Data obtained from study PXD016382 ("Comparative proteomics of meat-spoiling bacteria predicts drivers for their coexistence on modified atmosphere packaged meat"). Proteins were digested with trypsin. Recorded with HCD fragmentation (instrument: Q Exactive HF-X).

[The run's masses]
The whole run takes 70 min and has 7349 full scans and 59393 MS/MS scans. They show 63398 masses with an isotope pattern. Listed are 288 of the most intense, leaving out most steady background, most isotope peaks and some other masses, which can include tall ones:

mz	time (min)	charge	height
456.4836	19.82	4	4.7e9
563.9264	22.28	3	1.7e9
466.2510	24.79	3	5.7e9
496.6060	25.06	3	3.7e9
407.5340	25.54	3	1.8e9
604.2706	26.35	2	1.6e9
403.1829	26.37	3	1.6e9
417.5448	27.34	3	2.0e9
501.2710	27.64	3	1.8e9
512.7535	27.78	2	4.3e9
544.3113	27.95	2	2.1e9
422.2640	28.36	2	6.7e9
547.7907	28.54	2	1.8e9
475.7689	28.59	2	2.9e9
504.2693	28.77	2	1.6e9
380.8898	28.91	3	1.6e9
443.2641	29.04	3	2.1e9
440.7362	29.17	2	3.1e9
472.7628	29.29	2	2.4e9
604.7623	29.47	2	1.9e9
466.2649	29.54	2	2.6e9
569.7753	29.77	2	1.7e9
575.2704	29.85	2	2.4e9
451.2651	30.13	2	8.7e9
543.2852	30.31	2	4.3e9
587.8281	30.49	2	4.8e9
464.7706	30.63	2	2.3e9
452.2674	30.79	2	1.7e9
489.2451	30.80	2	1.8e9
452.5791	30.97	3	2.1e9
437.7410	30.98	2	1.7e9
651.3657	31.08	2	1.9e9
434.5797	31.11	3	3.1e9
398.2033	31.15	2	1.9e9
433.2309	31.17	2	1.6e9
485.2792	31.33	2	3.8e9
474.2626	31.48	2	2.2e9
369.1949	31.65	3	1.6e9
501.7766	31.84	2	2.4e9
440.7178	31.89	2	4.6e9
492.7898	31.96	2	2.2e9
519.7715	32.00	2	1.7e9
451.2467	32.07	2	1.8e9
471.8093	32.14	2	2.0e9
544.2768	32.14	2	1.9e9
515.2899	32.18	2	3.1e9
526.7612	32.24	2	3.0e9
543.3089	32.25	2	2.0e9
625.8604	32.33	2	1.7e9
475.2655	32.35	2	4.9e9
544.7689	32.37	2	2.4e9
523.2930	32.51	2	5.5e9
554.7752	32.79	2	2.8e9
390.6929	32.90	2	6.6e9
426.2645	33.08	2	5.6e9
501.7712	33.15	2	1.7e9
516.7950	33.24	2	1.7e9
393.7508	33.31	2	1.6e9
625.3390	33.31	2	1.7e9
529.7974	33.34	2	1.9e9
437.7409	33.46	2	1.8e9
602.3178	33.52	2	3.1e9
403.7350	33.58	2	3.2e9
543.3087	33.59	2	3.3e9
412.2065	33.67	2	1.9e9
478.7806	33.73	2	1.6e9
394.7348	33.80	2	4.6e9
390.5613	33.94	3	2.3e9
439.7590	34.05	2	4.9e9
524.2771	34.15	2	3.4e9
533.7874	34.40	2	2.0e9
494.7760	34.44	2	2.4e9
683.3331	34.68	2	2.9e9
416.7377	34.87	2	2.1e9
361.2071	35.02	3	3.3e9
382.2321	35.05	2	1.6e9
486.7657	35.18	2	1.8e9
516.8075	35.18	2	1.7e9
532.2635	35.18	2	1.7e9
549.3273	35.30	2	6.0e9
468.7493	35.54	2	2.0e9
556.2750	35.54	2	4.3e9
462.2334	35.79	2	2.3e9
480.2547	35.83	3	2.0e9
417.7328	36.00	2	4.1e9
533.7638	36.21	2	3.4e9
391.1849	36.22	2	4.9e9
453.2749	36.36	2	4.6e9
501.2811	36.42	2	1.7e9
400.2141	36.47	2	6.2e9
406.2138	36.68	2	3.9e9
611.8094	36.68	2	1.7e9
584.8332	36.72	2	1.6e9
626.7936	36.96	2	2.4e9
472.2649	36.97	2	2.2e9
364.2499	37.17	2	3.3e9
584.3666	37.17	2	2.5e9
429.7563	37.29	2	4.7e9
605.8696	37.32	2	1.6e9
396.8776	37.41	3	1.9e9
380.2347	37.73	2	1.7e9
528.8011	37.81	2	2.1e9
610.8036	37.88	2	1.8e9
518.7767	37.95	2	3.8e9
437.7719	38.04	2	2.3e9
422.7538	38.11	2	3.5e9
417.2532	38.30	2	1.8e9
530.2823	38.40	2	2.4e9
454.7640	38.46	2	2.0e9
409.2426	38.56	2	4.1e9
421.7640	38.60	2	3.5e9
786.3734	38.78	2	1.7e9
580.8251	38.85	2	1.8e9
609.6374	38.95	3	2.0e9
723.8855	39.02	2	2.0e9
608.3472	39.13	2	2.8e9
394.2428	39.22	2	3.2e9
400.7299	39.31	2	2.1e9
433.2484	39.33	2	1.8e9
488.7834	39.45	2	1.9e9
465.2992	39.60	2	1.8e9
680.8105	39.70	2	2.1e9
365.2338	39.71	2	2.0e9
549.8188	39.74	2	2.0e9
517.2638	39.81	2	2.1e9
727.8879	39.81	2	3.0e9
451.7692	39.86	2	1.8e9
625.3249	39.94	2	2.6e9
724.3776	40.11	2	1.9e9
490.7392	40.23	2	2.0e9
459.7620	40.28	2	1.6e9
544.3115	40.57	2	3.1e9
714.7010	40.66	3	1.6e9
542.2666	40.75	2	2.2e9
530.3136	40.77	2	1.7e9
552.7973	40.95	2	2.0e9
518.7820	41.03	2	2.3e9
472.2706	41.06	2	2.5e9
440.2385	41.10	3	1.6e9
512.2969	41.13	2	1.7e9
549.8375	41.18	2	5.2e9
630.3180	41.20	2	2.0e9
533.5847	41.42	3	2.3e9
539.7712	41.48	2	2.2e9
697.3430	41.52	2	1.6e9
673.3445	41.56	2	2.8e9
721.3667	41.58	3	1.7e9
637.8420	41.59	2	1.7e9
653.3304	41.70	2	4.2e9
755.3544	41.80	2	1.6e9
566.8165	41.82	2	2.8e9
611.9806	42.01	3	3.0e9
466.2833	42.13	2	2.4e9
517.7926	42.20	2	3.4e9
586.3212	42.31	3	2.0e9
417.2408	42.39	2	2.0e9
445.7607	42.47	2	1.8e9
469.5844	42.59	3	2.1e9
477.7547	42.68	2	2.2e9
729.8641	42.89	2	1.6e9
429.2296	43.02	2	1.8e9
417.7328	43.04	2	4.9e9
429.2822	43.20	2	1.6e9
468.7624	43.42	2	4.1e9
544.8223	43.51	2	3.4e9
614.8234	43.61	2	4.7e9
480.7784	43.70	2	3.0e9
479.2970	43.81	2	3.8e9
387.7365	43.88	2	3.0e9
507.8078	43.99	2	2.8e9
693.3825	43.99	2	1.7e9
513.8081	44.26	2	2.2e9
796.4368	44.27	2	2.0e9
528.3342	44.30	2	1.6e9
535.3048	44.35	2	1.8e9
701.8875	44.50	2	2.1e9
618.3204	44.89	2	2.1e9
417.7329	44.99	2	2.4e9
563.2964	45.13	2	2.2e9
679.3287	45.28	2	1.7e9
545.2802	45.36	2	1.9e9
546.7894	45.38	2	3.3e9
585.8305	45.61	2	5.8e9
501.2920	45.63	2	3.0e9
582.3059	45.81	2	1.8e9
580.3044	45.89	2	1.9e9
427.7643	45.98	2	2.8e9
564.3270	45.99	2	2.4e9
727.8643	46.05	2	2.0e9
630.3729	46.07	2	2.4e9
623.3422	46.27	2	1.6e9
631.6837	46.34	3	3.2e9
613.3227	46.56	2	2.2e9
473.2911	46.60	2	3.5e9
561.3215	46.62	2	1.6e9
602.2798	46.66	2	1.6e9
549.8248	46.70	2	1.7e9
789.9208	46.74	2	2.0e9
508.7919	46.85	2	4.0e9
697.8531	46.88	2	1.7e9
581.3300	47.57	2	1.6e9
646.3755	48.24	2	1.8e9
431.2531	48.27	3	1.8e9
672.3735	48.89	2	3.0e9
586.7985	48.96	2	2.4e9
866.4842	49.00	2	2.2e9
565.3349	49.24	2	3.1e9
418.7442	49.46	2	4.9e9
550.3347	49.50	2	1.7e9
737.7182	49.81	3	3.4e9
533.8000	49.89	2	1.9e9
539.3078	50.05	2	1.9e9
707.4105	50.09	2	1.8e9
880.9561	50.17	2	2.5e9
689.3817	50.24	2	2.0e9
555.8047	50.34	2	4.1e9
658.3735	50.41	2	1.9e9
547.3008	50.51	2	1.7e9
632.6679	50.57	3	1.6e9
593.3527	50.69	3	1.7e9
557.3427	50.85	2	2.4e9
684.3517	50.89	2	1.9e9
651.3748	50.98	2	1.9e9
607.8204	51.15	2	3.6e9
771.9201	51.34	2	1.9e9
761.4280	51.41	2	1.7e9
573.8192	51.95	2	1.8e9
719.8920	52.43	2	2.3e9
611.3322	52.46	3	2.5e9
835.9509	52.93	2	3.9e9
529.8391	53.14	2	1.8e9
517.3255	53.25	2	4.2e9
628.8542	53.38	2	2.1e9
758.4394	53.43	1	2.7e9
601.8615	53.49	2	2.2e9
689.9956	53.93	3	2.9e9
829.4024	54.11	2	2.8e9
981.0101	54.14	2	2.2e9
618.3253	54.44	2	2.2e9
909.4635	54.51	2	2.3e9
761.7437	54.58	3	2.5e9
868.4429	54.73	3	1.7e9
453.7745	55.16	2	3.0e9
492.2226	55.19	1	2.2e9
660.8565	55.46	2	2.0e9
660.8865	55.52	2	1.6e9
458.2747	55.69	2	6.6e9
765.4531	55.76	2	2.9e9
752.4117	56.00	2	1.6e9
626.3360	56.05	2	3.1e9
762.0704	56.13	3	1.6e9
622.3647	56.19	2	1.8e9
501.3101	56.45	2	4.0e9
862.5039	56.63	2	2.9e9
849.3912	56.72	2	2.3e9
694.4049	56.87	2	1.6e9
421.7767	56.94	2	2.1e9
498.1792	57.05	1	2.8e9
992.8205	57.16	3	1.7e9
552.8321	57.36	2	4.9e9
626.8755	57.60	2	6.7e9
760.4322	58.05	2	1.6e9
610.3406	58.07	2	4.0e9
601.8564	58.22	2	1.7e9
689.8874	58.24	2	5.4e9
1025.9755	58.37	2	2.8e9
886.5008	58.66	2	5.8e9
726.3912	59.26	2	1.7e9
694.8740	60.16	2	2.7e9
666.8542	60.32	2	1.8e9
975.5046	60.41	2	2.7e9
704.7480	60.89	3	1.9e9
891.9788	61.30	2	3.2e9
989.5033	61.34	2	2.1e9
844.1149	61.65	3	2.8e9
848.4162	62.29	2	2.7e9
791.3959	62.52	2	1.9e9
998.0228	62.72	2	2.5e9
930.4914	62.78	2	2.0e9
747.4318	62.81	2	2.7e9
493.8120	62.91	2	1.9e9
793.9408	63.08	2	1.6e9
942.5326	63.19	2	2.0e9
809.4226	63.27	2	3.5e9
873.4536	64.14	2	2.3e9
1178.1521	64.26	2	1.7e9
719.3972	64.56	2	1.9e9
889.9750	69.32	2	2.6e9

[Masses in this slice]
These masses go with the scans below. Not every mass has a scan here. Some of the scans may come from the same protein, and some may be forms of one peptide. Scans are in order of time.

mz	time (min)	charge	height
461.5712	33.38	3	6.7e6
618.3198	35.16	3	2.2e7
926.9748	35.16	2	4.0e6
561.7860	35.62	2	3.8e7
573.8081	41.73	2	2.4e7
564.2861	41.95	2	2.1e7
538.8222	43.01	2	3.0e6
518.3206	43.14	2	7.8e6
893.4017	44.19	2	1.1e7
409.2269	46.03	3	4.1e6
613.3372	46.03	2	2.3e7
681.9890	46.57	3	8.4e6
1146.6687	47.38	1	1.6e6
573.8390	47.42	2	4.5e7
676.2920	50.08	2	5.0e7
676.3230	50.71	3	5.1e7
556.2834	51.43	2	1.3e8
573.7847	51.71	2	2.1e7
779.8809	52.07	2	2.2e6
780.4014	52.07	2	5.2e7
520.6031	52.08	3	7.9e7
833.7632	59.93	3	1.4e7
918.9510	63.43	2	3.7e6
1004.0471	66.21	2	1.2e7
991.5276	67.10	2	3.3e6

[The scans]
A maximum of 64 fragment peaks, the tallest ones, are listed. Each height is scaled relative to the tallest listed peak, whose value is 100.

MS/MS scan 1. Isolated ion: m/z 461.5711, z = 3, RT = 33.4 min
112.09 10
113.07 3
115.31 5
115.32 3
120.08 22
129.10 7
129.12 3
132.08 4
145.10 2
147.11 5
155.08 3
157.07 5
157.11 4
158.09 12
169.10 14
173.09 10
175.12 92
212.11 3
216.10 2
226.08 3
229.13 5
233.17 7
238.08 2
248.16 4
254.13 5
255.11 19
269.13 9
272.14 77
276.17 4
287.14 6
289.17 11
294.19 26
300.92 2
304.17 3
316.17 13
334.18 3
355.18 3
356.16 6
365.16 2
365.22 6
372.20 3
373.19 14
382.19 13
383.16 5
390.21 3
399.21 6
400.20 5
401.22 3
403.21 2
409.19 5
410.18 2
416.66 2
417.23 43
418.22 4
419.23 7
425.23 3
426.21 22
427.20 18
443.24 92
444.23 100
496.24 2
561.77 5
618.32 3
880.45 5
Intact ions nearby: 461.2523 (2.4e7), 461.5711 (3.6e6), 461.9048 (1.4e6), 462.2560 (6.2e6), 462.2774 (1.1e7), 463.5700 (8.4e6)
Call: FLNQSFDKNNR (very strong)
Labelled peaks:
y1 +R	175.12
y2 +N	289.17
y3 +N	403.21
y7	880.45
y9^2 +NQ	561.77
y10^2 +L	618.32
y1-H2O	157.11
y1-NH3	158.09
y2-NH3	272.14
y8-NH3^2	496.24
a2	233.17
immonium R-NH3	112.09
immonium F	120.08
immonium R	129.12

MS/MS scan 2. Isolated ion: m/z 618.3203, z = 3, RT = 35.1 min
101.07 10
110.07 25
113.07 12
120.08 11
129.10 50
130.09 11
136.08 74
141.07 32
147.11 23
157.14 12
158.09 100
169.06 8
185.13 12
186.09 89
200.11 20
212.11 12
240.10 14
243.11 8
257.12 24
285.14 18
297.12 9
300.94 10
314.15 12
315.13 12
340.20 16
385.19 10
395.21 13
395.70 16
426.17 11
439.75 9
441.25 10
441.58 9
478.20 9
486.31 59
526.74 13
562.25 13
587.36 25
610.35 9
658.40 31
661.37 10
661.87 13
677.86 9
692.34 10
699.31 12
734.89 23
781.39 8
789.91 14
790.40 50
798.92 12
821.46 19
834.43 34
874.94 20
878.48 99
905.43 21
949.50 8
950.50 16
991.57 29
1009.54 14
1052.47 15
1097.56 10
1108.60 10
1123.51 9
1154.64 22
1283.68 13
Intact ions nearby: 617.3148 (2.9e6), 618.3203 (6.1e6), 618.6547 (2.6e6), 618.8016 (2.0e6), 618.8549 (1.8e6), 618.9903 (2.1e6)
Call: NAAQNAEYIGYATPNKK (very strong)
Labelled peaks:
y1 +K	147.11
y4 +PNK	486.31
y5 +T	587.36
y6 +A	658.40
y7 +Y	821.46
y8 +G	878.48
y8^2	439.75
y9 +I	991.57
y10 +Y	1154.64
y11 +E	1283.68
y12^2 +A	677.86
y13^2 +N	734.89
y14^2 +Q	798.92
y15^2 +A	834.43
b2 +NA	186.09
b4 +AQ	385.19
b7 +NAE	699.31
y1-H2O	129.10
y1-NH3	130.09
y14-H2O^2	789.91
y14-NH3^2	790.40
b2-NH3	169.06
b3-NH3	240.10
a2	158.09
int AQ	200.11
int PN	212.11
int QN	243.11
int NAE-H2O	297.12
int AQN	314.15
int NAE	315.13
int PNK	340.20
int TPNK	441.25
int NAEY	478.20
immonium Q	101.07
immonium Y	136.08

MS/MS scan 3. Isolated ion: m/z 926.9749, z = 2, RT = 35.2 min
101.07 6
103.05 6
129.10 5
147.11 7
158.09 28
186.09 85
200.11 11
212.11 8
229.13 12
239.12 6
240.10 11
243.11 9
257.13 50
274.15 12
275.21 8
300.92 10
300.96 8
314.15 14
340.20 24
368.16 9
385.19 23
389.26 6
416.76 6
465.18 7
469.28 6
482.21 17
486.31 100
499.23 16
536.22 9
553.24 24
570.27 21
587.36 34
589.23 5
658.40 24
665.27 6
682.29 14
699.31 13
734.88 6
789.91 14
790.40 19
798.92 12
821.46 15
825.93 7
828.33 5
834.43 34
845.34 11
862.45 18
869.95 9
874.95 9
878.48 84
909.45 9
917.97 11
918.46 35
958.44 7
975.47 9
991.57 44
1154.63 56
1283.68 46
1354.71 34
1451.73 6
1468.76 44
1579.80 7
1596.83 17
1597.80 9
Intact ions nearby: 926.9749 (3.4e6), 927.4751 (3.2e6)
Same neutral mass as scan 2, in a different charge state and at about the same time. The peaks in common include scan 2's y7, y8, y9, y10, y11, y13^2, y14^2 and y15^2.
Call: NAAQNAEYIGYATPNKK (very strong)
Labelled peaks:
y1 +K	147.11
y2 +K	275.21
y3 +N	389.26
y4 +P	486.31
y5 +T	587.36
y6 +A	658.40
y7 +Y	821.46
y8 +G	878.48
y9 +I	991.57
y10 +Y	1154.63
y11 +E	1283.68
y12 +A	1354.71
y13 +N	1468.76
y13^2	734.88
y14 +Q	1596.83
y14^2	798.92
y15^2 +A	834.43
y16^2 +A	869.95
b2 +NA	186.09
b3 +A	257.13
b4 +Q	385.19
b5 +N	499.23
b6 +A	570.27
b7 +E	699.31
b9 +YI	975.47
y1-H2O	129.10
y4-NH3	469.28
y13-NH3	1451.73
y14-NH3	1579.80
y14-H2O^2	789.91
y14-NH3^2	790.40
y15-NH3^2	825.93
b3-H2O	239.12
b3-NH3	240.10
b4-NH3	368.16
b5-NH3	482.21
b6-NH3	553.24
b7-NH3	682.29
b9-NH3	958.44
a2	158.09
a3	229.13
precursor-H2O^2	917.97
precursor-NH3^2	918.46
int AQ	200.11
int PN	212.11
int QN	243.11
int AQN	314.15
int PNK	340.20
immonium Q	101.07

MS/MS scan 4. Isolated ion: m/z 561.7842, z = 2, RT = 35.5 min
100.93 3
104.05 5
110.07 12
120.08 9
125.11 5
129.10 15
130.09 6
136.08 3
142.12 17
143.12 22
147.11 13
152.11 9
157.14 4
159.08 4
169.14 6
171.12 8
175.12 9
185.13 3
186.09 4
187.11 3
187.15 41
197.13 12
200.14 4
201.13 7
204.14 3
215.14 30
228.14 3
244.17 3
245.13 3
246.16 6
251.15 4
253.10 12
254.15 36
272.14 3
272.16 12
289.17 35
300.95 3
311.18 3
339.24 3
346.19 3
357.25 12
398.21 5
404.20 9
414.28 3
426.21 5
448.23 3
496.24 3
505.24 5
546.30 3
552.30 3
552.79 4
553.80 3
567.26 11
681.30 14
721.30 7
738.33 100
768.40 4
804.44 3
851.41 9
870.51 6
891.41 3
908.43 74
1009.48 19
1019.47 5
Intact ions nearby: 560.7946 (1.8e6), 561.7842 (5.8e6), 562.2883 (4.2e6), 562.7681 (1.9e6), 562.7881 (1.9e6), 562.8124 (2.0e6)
Call: LTGIGNYDNR (strong)
Labelled peaks:
y1 +R	175.12
y2 +N	289.17
y3 +D	404.20
y4 +Y	567.26
y5 +N	681.30
y6 +G	738.33
y7 +I	851.41
y7^2	426.21
y8 +G	908.43
y9 +T	1009.48
y9^2	505.24
b2 +LT	215.14
b3 +G	272.16
y2-NH3	272.14
y6-NH3	721.30
y8-NH3	891.41
y9-H2O^2	496.24
b2-H2O	197.13
b3-H2O	254.15
a2	187.15
a3	244.17
precursor-H2O^2	552.79
int GI-CO	143.12
int TG	159.08
int GI	171.12
int GIG	228.14
immonium Y	136.08

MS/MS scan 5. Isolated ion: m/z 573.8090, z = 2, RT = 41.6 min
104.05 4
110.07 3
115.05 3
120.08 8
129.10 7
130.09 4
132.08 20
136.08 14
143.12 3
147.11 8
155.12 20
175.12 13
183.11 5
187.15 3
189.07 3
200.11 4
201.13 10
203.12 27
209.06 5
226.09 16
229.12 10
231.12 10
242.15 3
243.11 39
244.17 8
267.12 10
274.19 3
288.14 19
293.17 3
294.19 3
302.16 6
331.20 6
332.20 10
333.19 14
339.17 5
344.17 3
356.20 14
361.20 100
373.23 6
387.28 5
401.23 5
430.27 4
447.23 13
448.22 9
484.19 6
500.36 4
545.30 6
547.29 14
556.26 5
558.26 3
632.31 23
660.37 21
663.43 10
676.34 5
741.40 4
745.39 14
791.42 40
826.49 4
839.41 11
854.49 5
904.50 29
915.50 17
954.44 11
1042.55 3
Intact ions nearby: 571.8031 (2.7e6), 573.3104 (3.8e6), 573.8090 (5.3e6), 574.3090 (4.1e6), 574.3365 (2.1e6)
Call: NQIMLVDSAR (very strong)
Labelled peaks:
y1 +R	175.12
y3 +SA	333.19
y4 +D	448.22
y5 +V	547.29
y6 +L	660.37
y7 +M	791.42
y8 +I	904.50
b2 +NQ	243.11
b3 +I	356.20
b2-NH3	226.09
b3-NH3	339.17
immonium M	104.05

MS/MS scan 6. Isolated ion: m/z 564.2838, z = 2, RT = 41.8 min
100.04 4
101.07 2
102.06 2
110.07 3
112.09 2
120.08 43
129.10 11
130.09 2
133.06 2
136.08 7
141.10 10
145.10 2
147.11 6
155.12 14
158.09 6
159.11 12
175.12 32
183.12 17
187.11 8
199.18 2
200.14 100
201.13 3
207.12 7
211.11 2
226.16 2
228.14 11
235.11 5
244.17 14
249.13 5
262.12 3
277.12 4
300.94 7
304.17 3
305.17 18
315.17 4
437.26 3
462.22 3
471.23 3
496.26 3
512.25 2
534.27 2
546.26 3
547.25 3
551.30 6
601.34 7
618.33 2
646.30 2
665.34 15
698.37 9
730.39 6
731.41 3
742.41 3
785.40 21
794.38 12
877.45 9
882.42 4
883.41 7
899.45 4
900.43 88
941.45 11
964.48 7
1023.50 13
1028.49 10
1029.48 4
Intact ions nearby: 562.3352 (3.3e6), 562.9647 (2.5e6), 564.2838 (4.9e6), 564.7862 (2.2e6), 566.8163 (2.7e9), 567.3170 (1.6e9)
Call: VSFETM(ox)LER (very strong)
Labelled peaks:
y1 +R	175.12
y2 +E	304.17
y5 +TM(ox)L	665.34
y6 +E	794.38
y7 +F	941.45
y7^2	471.23
y8 +S	1028.49
b2 +VS	187.11
y1-NH3	158.09
y5-CH4SO	601.34
y6-CH4SO	730.39
y7-CH4SO	877.45
y7-H2O^2	462.22
y8-CH4SO	964.48
b5-H2O	546.26
a2	159.11
immonium E	102.06
immonium R-NH3	112.09
immonium F	120.08
Likely co-fragmented peptide: NINSFNYVR (2+), giving b2 228.14, y3 437.26, y4 551.30, y5 698.37, y6 785.40, y7 899.45

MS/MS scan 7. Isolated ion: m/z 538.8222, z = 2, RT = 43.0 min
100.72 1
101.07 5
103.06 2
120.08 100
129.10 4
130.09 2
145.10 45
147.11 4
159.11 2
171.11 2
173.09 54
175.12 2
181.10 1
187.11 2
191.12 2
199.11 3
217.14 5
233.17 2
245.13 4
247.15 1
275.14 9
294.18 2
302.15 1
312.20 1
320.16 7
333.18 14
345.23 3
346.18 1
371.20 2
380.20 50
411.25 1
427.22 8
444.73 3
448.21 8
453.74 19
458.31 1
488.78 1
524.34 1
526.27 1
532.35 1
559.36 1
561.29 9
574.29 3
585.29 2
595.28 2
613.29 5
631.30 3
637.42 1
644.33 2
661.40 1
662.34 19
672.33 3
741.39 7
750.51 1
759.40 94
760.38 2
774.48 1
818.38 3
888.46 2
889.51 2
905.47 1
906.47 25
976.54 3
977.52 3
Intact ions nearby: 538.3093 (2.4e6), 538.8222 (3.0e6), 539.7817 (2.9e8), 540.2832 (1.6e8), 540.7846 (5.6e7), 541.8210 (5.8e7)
Call: NPDLLIHVR (moderate)
Labelled peaks:
y1 +R	175.12
y3 +HV	411.25
y4 +I	524.34
y5 +L	637.42
y6 +L	750.51
Likely co-fragmented peptide: TAFPTLDGEK (2+), giving y1 147.11, b2 173.09, b3 320.16, y3 333.18, y4 448.21, y5 561.29, y6 662.34, y7 759.40, y8 906.47

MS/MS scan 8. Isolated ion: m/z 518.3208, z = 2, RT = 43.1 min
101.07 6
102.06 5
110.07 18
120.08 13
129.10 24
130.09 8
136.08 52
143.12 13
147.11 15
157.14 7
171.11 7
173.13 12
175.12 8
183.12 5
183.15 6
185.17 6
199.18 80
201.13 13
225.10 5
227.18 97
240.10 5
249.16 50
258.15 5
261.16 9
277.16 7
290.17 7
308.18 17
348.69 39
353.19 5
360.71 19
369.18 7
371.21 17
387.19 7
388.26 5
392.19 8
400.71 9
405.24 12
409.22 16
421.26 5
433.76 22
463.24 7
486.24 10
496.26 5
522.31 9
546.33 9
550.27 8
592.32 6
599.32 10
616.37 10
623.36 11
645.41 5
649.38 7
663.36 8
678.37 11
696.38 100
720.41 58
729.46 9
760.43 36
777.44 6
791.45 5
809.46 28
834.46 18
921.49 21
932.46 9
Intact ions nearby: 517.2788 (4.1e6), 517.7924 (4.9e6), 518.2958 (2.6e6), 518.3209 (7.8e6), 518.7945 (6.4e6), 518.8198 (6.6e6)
Call: LLLPIDHSK (very strong)
Labelled peaks:
y1 +K	147.11
y3 +HS	371.21
y4 +D	486.24
y5 +I	599.32
y6 +P	696.38
y6^2	348.69
y7 +L	809.46
y7^2	405.24
b2 +LL	227.18
y1-H2O	129.10
y1-NH3	130.09
y6-H2O	678.37
y7-H2O	791.45
a2	199.18
int HS	225.10
int PIDH	463.24
int PIDHS	550.27
immonium H	110.07
Likely co-fragmented peptide: ISNPTIFSR (2+), giving y1 175.12, b2 201.13, y3 409.22, y4 522.31, y5 623.36, y6 720.41, y7 834.46, y8 921.49

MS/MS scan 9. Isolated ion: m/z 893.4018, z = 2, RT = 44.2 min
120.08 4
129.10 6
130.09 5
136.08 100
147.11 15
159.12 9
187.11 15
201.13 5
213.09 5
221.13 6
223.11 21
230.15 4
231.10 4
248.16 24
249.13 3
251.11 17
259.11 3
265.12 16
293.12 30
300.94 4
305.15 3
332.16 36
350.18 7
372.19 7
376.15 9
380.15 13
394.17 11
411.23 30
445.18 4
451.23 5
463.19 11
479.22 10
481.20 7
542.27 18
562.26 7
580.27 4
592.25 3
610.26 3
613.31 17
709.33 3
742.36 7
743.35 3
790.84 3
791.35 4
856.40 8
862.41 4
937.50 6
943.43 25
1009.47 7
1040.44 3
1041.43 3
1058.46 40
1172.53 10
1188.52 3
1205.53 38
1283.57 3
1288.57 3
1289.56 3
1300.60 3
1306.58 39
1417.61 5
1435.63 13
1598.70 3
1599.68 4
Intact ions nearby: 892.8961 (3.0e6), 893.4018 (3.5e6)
Call: VSYETFDSNEAMYTK via the M+1 peak (very strong)
Labelled peaks:
y1 +K	147.11
y2 +T	248.16
y3 +Y	411.23
y4 +M	542.27
y5 +A	613.31
y6 +E	742.36
y7 +N	856.40
y8 +S	943.43
y9 +D	1058.46
y10 +F	1205.53
y11 +T	1306.58
y12 +E	1435.63
y13 +Y	1598.70
b2 +VS	187.11
b3 +Y	350.18
b4 +E	479.22
b5 +T	580.27
y1-H2O	129.10
y1-NH3	130.09
y2-H2O	230.15
y9-H2O	1040.44
y9-NH3	1041.43
y11-H2O	1288.57
y11-NH3	1289.56
y12-H2O	1417.61
y13-H2O^2	790.84
b3-H2O	332.16
b5-H2O	562.26
b6-H2O	709.33
a2	159.12
a4	451.23
int TF-CO	221.13
int SY-CO	223.11
int TF	249.13
int SY	251.11
int YT	265.12
int YE	293.12
int YET-H2O	376.15
int SYE	380.15
int YET	394.17
int SYET	481.20
immonium F	120.08
immonium Y	136.08
y13-H2O^2 isotope	791.35

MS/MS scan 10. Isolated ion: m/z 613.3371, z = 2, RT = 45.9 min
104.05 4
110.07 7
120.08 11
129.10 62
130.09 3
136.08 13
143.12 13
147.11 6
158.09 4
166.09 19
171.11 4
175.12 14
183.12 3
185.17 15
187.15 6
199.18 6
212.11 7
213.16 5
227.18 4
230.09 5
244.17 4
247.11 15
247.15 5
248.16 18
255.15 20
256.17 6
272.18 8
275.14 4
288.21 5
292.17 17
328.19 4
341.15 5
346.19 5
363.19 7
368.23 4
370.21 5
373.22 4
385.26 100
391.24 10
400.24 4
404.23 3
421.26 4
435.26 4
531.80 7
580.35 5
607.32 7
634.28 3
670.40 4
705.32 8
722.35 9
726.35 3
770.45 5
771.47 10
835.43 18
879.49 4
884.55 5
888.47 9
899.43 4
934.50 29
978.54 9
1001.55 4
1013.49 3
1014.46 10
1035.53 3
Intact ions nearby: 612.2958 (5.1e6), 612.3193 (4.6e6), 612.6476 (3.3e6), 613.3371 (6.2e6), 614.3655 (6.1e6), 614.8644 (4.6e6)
Call: YKVLDMIDTK (very strong)
Labelled peaks:
y1 +K	147.11
y2 +T	248.16
y3 +D	363.19
y5 +MI	607.32
y6 +D	722.35
y7 +L	835.43
y8 +V	934.50
y9^2 +K	531.80
b2 +YK	292.17
b3 +V	391.24
y1-H2O	129.10
y1-NH3	130.09
y6-NH3	705.32
b2-NH3	275.14
int VLD	328.19
immonium M	104.05
immonium Y	136.08

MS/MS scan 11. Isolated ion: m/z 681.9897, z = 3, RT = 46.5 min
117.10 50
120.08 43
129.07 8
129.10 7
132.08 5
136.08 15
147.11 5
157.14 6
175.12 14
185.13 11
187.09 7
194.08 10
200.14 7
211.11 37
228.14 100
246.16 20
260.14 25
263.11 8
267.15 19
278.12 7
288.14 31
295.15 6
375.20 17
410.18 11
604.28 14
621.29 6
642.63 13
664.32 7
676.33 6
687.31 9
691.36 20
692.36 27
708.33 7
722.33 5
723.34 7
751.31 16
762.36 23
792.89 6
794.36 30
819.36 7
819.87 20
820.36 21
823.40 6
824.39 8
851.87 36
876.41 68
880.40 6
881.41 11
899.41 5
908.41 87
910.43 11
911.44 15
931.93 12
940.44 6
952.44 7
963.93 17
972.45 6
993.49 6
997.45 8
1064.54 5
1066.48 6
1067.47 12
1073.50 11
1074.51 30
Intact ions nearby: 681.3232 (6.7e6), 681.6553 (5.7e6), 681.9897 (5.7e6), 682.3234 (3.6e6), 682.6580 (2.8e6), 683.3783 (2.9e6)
Call: VQIDGDRFDFVM(ox)NDEAR via the M+1 peak (very strong)
Labelled peaks:
y1 +R	175.12
y2 +A	246.16
y3 +E	375.20
y5 +ND	604.28
y6 +M(ox)	751.31
y8 +FV	997.45
y11^2 +RFD	708.33
y13^2 +GD	794.36
y14^2 +D	851.87
y15^2 +I	908.41
y16^2 +Q	972.45
b2 +VQ	228.14
b15^2	899.41
y6-CH4SO	687.31
y11-CH4SO^2	676.33
y13-CH4SO^2	762.36
y14-CH4SO^2	819.87
y15-CH4SO^2	876.41
y16-CH4SO^2	940.44
y16-NH3^2	963.93
b2-NH3	211.11
a2	200.14
int FD	263.11
int FDF	410.18
immonium F	120.08

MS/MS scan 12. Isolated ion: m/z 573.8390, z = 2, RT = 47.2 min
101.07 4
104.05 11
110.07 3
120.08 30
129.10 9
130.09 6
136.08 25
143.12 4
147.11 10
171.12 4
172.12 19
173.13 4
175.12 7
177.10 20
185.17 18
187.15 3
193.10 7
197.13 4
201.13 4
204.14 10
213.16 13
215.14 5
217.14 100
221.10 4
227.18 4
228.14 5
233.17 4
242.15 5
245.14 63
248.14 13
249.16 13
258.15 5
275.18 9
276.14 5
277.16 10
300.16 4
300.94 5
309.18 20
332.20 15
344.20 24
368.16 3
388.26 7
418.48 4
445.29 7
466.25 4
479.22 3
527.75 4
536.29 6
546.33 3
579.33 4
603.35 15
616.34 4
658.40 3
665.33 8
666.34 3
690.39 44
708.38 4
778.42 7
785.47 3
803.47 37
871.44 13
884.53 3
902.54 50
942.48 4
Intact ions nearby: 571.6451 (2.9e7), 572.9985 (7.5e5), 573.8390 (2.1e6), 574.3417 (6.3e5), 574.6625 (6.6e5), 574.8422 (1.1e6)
Call: MIVLSGTIGAGK (very strong)
Labelled peaks:
y1 +K	147.11
y2 +G	204.14
y3 +A	275.18
y4 +G	332.20
y5 +I	445.29
y6 +T	546.33
y7 +G	603.35
y8 +S	690.39
y9 +L	803.47
y10 +V	902.54
b2 +MI	245.14
b3 +V	344.20
y1-H2O	129.10
y1-NH3	130.09
y3-NH3	258.15
y9-H2O	785.47
y10-H2O	884.53
a2	217.14
int IG-CO	143.12
int IG	171.12
int LS-CO	173.13
int IV-CO	185.17
int TI-CO	187.15
int TI-H2O	197.13
int LS	201.13
int IV	213.16
int TI	215.14
int IGA	242.15
immonium M	104.05

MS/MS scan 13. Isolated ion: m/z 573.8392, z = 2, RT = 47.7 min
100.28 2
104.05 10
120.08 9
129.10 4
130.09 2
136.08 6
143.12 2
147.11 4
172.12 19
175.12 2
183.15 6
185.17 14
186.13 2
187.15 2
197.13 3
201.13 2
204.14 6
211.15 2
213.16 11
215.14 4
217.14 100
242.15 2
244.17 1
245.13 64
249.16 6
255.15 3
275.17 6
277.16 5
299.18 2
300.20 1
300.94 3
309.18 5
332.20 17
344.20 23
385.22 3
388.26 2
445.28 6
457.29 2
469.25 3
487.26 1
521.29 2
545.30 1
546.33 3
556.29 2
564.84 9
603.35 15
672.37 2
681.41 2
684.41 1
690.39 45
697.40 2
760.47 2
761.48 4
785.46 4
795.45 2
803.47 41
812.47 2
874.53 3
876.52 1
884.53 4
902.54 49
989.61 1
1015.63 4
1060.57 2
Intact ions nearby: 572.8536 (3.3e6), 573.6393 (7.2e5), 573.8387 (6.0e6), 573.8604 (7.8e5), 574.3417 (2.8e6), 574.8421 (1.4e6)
The same precursor as scan 12 and at about the same time. Shared peaks include scan 12's y3, y4, y5, y6, y7, y8, y9 and y10.
Call: MIVLSGTIGAGK (very strong)
Labelled peaks:
y1 +K	147.11
y2 +G	204.14
y3 +A	275.17
y4 +G	332.20
y5 +I	445.28
y6 +T	546.33
y7 +G	603.35
y8 +S	690.39
y9 +L	803.47
y10 +V	902.54
y11 +I	1015.63
b2 +MI	245.13
b3 +V	344.20
b4 +L	457.29
y1-H2O	129.10
y1-NH3	130.09
y2-H2O	186.13
y8-H2O	672.37
y9-H2O	785.46
y10-H2O	884.53
a2	217.14
int IV-CO	185.17
int TI-CO	187.15
int TI-H2O	197.13
int LS	201.13
int IV	213.16
int TI	215.14
int IGA	242.15
int VLS	300.20
immonium M	104.05

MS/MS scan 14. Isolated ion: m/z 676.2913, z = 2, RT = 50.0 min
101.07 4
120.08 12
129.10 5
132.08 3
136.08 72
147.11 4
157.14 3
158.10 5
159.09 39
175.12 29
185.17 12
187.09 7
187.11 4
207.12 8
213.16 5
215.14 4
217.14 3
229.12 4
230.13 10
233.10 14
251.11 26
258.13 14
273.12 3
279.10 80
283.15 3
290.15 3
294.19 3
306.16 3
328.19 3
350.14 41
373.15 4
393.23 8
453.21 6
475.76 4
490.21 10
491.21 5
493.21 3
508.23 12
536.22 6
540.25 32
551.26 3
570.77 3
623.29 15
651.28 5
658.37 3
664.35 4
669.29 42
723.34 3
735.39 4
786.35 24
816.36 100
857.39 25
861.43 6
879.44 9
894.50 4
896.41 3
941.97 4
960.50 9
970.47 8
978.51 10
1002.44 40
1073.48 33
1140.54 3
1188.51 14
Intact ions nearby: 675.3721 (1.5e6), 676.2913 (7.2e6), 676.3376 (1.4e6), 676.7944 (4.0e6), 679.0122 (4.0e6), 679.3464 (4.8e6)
Call: YDAWFESYDR (very strong)
Labelled peaks:
y1 +R	175.12
y2 +D	290.15
y3 +Y	453.21
y4 +S	540.25
y5 +E	669.29
y6 +F	816.36
y7 +W	1002.44
y8 +A	1073.48
y9 +D	1188.51
b2 +YD	279.10
b3 +A	350.14
b4 +W	536.22
y1-NH3	158.10
y2-NH3	273.12
y5-H2O	651.28
y7-NH3^2	493.21
a2	251.11
int AW-CO	230.13
int AW	258.13
int DAW	373.15
immonium F	120.08
immonium Y	136.08
immonium W	159.09

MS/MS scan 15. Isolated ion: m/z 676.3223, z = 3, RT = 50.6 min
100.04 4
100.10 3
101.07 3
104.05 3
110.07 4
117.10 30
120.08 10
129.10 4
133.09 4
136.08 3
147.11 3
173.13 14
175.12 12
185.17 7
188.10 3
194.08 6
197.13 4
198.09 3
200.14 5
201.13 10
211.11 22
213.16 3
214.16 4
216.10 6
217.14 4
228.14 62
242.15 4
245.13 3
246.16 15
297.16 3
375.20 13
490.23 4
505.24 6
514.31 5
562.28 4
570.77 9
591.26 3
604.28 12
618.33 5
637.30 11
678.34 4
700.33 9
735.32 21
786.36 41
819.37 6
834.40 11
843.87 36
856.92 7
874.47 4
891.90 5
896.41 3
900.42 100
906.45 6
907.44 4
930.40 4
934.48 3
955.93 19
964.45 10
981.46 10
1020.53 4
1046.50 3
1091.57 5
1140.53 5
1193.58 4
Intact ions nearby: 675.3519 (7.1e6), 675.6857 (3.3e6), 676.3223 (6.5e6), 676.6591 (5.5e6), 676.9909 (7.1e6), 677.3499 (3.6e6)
Call: VQIDGDRFDFVMNDEAR (very strong)
Labelled peaks:
y1 +R	175.12
y2 +A	246.16
y3 +E	375.20
y3^2	188.10
y4 +D	490.23
y5 +N	604.28
y6 +M	735.32
y7 +V	834.40
y8 +F	981.46
y11^2 +RFD	700.33
y13^2 +GD	786.36
y14^2 +D	843.87
y15^2 +I	900.42
y16^2 +Q	964.45
b2 +VQ	228.14
b9	1046.50
b10 +F	1193.58
y15-NH3^2	891.90
y16-NH3^2	955.93
b2-NH3	211.11
a2	200.14
int QI-CO	214.16
int QI	242.15
immonium Q	101.07
immonium M	104.05
immonium F	120.08

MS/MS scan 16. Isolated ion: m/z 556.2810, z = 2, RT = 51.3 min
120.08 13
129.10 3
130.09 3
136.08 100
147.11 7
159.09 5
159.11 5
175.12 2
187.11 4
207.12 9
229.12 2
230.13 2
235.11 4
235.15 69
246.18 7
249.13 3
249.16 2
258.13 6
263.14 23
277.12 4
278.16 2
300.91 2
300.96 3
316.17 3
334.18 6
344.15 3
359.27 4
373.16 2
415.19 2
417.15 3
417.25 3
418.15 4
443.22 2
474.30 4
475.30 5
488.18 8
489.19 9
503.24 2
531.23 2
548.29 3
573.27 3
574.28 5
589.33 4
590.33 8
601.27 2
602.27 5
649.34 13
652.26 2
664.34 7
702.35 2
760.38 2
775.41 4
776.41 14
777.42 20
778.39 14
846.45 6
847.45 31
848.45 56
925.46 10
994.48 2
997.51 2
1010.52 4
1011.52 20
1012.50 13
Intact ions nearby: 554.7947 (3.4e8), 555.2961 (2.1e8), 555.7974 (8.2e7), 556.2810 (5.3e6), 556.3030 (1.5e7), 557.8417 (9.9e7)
Compared with scan 6, the neutral mass is about 16.01 Da lighter. The peaks in common include scan 6's b2 and y1. Shifted by that mass: scan 6's y5 to 649.34, y7 to 925.46, y8 to 1012.50.
Call: VSFETMLER (strong)
Labelled peaks:
y1 +R	175.12
y3 +LE	417.25
y4 +M	548.29
y5 +T	649.34
y6 +E	778.39
y7 +F	925.46
y8 +S	1012.50
b2 +VS	187.11
b3 +F	334.18
y6-H2O	760.38
y8-H2O	994.48
b3-H2O	316.17
a2	159.11
immonium F	120.08

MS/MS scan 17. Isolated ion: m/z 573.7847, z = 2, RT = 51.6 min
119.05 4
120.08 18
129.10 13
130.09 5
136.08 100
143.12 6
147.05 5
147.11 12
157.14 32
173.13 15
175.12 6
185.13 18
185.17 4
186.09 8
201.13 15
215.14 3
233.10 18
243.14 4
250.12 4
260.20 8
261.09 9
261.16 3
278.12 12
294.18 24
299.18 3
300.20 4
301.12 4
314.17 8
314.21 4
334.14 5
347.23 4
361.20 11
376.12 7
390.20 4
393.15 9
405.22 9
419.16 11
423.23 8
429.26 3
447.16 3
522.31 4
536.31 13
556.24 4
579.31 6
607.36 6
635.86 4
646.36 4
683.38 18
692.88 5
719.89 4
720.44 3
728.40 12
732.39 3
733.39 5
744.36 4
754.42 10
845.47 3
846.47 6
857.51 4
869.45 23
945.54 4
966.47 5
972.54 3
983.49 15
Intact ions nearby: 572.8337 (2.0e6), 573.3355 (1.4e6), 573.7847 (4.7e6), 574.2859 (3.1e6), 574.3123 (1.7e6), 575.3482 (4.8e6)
Call: YNDAFLEFK (very strong)
Labelled peaks:
y1 +K	147.11
y2 +F	294.18
y3 +E	423.23
y4 +L	536.31
y5 +F	683.38
y6 +A	754.42
y7 +D	869.45
y8 +N	983.49
b2 +YN	278.12
b3 +D	393.15
y1-H2O	129.10
y1-NH3	130.09
y3-H2O	405.22
y8-NH3	966.47
b2-NH3	261.09
b3-NH3	376.12
b4-NH3	447.16
a2	250.12
int LE-CO	215.14
int LE	243.14
int FL	261.16
int NDA	301.12
int DAF	334.14
int FLE	390.20
immonium F	120.08
immonium Y	136.08

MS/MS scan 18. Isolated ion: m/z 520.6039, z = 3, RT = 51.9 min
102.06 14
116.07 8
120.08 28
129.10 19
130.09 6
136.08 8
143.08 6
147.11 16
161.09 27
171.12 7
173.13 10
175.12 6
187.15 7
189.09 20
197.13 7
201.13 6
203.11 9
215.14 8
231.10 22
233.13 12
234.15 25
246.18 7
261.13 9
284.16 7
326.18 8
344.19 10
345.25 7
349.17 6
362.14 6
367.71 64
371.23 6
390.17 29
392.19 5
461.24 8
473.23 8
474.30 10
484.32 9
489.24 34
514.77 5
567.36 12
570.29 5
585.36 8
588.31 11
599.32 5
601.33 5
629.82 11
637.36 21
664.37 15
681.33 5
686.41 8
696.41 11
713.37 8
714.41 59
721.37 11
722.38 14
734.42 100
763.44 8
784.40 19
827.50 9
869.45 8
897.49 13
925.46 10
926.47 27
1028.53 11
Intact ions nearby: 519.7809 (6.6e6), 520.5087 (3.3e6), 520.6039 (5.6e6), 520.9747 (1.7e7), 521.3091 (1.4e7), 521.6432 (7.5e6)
Call: TSLTEMLANHLDSK (very strong)
Labelled peaks:
y1 +K	147.11
y2 +S	234.15
y3 +D	349.17
y5 +HL	599.32
y6 +N	713.37
y7 +A	784.40
y8 +L	897.49
y9 +M	1028.53
y9^2	514.77
y11^2 +TE	629.82
b2 +TS	189.09
y1-H2O	129.10
y1-NH3	130.09
y10-H2O^2	570.29
b3-H2O	284.16
a2	161.09
immonium E	102.06

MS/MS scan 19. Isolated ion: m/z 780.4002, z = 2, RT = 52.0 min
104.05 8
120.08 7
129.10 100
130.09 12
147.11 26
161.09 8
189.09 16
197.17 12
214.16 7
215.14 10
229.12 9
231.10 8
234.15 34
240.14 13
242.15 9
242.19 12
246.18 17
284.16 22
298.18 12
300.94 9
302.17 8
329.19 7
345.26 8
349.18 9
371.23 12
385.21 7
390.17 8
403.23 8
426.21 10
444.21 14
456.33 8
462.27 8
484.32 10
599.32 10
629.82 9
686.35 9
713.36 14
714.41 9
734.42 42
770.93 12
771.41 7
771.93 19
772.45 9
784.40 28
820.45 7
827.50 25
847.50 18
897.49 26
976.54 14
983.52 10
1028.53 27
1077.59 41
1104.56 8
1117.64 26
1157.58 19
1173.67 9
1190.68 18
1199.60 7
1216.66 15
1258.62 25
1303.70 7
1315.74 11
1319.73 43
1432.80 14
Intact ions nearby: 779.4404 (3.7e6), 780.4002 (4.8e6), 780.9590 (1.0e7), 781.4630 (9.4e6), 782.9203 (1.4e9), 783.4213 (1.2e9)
The same neutral mass as scan 18, in a different charge state and at about the same time. Recurring here: that scan's y2, y3, y5, y6, y7, y8, y9 and y11^2.
Call: TSLTEMLANHLDSK (very strong)
Labelled peaks:
y1 +K	147.11
y2 +S	234.15
y3 +D	349.18
y4 +L	462.27
y5 +H	599.32
y6 +N	713.36
y7 +A	784.40
y8 +L	897.49
y9 +M	1028.53
y10 +E	1157.58
y11 +T	1258.62
y11^2	629.82
y12^2 +L	686.35
b2 +TS	189.09
b3 +L	302.17
b4 +T	403.23
y1-H2O	129.10
y1-NH3	130.09
b3-H2O	284.16
b4-H2O	385.21
a2	161.09
immonium M	104.05
Likely co-fragmented peptide: KIEITELPYEVVK (2+), giving b2 242.19, y2 246.18, y3 345.26, b3 371.23, b4 484.32, y6 734.42, b7 827.50, y7 847.50, y8 976.54, y9 1077.59, y10 1190.68, b10 1216.66, y11 1319.73, y12 1432.80

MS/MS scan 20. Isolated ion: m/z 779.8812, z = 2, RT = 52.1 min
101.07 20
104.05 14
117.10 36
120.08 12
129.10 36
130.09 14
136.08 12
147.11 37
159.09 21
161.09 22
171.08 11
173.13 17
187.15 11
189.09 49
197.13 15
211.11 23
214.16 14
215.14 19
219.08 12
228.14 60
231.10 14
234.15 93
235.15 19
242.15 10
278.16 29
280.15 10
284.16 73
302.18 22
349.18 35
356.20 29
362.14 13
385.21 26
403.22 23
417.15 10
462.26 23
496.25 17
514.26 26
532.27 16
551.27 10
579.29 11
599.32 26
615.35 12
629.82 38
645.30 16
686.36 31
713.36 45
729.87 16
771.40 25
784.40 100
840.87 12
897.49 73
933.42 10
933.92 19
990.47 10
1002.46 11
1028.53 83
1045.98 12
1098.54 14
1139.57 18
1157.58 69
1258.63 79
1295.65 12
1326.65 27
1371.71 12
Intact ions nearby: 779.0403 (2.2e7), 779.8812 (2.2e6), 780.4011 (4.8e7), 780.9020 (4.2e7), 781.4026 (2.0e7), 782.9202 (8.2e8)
Call: not identified

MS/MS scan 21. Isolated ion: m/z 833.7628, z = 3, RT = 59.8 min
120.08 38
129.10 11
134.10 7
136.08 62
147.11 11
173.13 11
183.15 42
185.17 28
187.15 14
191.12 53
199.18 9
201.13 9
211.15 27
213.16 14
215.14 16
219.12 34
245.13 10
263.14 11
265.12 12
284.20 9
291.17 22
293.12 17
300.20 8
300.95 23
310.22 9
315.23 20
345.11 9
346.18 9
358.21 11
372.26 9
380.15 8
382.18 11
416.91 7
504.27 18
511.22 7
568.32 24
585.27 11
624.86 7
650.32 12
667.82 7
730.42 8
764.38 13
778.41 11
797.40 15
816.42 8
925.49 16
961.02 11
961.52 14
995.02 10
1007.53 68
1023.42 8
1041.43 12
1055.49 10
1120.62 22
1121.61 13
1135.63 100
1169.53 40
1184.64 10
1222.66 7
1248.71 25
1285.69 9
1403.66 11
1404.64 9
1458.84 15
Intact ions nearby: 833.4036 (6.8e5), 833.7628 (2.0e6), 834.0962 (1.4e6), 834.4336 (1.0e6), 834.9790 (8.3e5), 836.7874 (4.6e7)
Call: AFYESVDDNPILPLFYENPKK (very strong)
Labelled peaks:
y1 +K	147.11
y3 +PK	372.26
y6 +YEN	778.41
y7 +F	925.49
y9 +PL	1135.63
y9^2	568.32
y10 +L	1248.71
y10^2	624.86
y12 +PI	1458.84
y17^2	995.02
b2 +AF	219.12
b3 +Y	382.18
b4 +E	511.22
b9	1041.43
y1-H2O	129.10
b9-H2O	1023.42
a2	191.12
int DDN	345.11
int PLF	358.21
int YES	380.15
int PLFYE	650.32
immonium F	120.08
immonium Y	136.08

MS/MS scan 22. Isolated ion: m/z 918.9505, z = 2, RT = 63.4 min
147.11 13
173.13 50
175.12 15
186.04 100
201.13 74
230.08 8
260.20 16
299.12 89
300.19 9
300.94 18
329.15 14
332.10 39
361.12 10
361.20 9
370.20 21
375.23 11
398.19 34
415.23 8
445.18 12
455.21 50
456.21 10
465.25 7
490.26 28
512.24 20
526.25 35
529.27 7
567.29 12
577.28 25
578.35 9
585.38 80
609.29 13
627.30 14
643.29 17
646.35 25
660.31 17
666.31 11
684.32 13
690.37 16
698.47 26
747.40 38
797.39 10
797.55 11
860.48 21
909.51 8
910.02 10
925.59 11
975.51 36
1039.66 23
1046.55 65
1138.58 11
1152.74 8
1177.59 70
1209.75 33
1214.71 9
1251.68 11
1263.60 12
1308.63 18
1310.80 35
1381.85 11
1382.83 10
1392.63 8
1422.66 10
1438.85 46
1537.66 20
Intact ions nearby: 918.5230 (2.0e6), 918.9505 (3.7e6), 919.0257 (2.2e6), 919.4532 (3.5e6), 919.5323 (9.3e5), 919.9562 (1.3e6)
Call: SLVDNMMADITGVDDIK (very strong)
Labelled peaks:
y1 +K	147.11
y2 +I	260.20
y3 +D	375.23
y4 +D	490.26
y6 +GV	646.35
y7 +T	747.40
y8 +I	860.48
y9 +D	975.51
y10 +A	1046.55
y11 +M	1177.59
y12 +M	1308.63
b2 +SL	201.13
b3 +V	300.19
b4 +D	415.23
b5 +N	529.27
b6 +M	660.31
b5-NH3	512.24
b6-NH3	643.29
a2	173.13
int VDN	329.15
int DNM	361.12

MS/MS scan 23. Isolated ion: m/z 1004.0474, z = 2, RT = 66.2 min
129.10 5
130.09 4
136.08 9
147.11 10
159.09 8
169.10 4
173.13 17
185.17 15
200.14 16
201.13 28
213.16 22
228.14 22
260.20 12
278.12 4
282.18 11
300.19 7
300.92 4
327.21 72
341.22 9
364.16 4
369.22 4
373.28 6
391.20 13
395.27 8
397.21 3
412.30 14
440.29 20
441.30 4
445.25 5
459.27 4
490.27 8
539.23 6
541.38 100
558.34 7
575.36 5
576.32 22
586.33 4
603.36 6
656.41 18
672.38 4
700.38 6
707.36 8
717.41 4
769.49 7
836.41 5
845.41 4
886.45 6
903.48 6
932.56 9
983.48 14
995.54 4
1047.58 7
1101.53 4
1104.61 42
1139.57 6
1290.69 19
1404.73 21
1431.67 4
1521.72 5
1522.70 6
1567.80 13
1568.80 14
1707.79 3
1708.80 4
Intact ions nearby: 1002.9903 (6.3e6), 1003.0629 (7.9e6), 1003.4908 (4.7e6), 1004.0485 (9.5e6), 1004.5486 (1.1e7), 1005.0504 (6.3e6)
Call: VLNLYNWGDYIDPALLK (very strong)
Labelled peaks:
y1 +K	147.11
y2 +L	260.20
y3 +L	373.28
y5 +PA	541.38
y6 +D	656.41
y7 +I	769.49
y8 +Y	932.56
y9 +D	1047.58
y10 +G	1104.61
y11 +W	1290.69
y12 +N	1404.73
y13 +Y	1567.80
b2 +VL	213.16
b3 +N	327.21
b4 +L	440.29
b5 +Y	603.36
b6 +N	717.41
b7 +W	903.48
y1-H2O	129.10
y1-NH3	130.09
b5-NH3	586.33
b6-NH3	700.38
b7-NH3	886.45
a2	185.17
a4	412.30
a5	575.36
precursor-NH3^2	995.54
int PA	169.10
int LN-CO	200.14
int LN	228.14
int YN	278.12
int PAL	282.18
int LNL	341.22
int NLY	391.20
int PALL	395.27
int IDPA	397.21
immonium Y	136.08
immonium W	159.09
y13 isotope	1568.80

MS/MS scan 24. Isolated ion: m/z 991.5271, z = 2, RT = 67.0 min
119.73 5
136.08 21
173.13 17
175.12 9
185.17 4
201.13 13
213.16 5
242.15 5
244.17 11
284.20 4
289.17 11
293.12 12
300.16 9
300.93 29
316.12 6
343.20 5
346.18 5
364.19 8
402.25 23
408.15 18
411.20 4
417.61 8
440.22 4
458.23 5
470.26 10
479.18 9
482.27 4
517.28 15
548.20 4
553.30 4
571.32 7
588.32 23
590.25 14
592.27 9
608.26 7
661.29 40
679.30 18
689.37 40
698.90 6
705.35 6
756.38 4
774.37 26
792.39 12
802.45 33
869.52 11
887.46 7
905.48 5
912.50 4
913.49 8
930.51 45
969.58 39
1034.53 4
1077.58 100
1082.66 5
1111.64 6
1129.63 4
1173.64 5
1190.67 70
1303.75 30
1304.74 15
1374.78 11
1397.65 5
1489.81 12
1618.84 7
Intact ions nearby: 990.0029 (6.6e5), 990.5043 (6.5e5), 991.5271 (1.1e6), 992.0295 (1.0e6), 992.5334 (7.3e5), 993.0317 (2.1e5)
Call: SIYEDALLFQLTADLNR (very strong)
Labelled peaks:
y1 +R	175.12
y2 +N	289.17
y3 +L	402.25
y4 +D	517.28
y5 +A	588.32
y6 +T	689.37
y7 +L	802.45
y8 +Q	930.51
y9 +F	1077.58
y10 +L	1190.67
y11 +L	1303.75
y12 +A	1374.78
y13 +D	1489.81
b2 +SI	201.13
b3 +Y	364.19
b5 +ED	608.26
b6 +A	679.30
b7 +L	792.39
b8 +L	905.48
y8-H2O	912.50
y8-NH3	913.49
y10-NH3	1173.64
b3-H2O	346.18
b5-H2O	590.25
b6-H2O	661.29
b7-H2O	774.37
b8-H2O	887.46
b9-H2O	1034.53
a2	173.13
int QL	242.15
int YE	293.12
int DAL	300.16
int EDA	316.12
int QLT	343.20
int YED	408.15
int YEDA	479.18
immonium Y	136.08

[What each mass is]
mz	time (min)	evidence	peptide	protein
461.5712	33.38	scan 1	FLNQSFDKNNR	ABC transporter substrate-binding protein (A0A9Q3SWE9)
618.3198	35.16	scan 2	NAAQNAEYIGYATPNKK	ABC transporter substrate-binding protein (A0A9Q3SWE9)
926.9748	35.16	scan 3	NAAQNAEYIGYATPNKK	ABC transporter substrate-binding protein (A0A9Q3SWE9)
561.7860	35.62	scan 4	LTGIGNYDNR	ABC transporter substrate-binding protein (A0A9Q3SWE9)
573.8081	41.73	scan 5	NQIMLVDSAR	ABC transporter substrate-binding protein (A0A9Q3SWE9)
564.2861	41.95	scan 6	VSFETM(ox)LER	Deoxyadenosine kinase / Deoxyguanosine kinase (A0A9Q3SWU2)
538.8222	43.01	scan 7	NPDLLIHVR (uncertain)	Deoxyadenosine kinase / Deoxyguanosine kinase (A0A9Q3SWU2), if the peptide is right
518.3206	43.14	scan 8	LLLPIDHSK	ABC transporter substrate-binding protein (A0A9Q3SWE9)
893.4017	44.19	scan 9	VSYETFDSNEAMYTK via the M+1 peak	ABC transporter substrate-binding protein (A0A9Q3SWE9)
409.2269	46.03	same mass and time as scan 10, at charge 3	YKVLDMIDTK	Deoxyadenosine kinase / Deoxyguanosine kinase (A0A9Q3SWU2)
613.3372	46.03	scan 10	YKVLDMIDTK	Deoxyadenosine kinase / Deoxyguanosine kinase (A0A9Q3SWU2)
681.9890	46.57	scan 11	VQIDGDRFDFVM(ox)NDEAR via the M+1 peak	Deoxyadenosine kinase / Deoxyguanosine kinase (A0A9Q3SWU2)
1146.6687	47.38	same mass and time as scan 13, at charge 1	MIVLSGTIGAGK	Deoxyadenosine kinase / Deoxyguanosine kinase (A0A9Q3SWU2)
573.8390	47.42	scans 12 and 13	MIVLSGTIGAGK	Deoxyadenosine kinase / Deoxyguanosine kinase (A0A9Q3SWU2)
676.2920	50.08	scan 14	YDAWFESYDR	Deoxyadenosine kinase / Deoxyguanosine kinase (A0A9Q3SWU2)
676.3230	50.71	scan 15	VQIDGDRFDFVMNDEAR	Deoxyadenosine kinase / Deoxyguanosine kinase (A0A9Q3SWU2)
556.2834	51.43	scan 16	VSFETMLER	Deoxyadenosine kinase / Deoxyguanosine kinase (A0A9Q3SWU2)
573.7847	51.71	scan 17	YNDAFLEFK	ABC transporter substrate-binding protein (A0A9Q3SWE9)
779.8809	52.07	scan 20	no label	-
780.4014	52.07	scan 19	TSLTEMLANHLDSK	Deoxyadenosine kinase / Deoxyguanosine kinase (A0A9Q3SWU2)
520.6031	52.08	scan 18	TSLTEMLANHLDSK	Deoxyadenosine kinase / Deoxyguanosine kinase (A0A9Q3SWU2)
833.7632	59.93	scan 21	AFYESVDDNPILPLFYENPKK	Deoxyadenosine kinase / Deoxyguanosine kinase (A0A9Q3SWU2)
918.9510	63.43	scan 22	SLVDNMMADITGVDDIK	Deoxyadenosine kinase / Deoxyguanosine kinase (A0A9Q3SWU2)
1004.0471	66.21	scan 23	VLNLYNWGDYIDPALLK	ABC transporter substrate-binding protein (A0A9Q3SWE9)
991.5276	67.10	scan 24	SIYEDALLFQLTADLNR	Deoxyadenosine kinase / Deoxyguanosine kinase (A0A9Q3SWU2)

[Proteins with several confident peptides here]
- Scans 1, 2, 3, 4, 5, 8, 9, 17 and 23: 8 peptides of ABC transporter substrate-binding protein (C122C_0255, A0A9Q3SWE9). These scans cover residues 38-54, 64-78, 104-133, 170-179, 292-308 and 347-355 of its 359 residues.
- Scans 6, 10, 11, 12, 13, 14, 15, 16, 18, 19, 21, 22 and 24: 9 peptides of Deoxyadenosine kinase / Deoxyguanosine kinase (C122C_1505, A0A9Q3SWU2). These scans cover residues 1-47, 79-95, 106-122, 132-140, 168-177 and 181-207 of its 214 residues. Scan 7 may belong here too.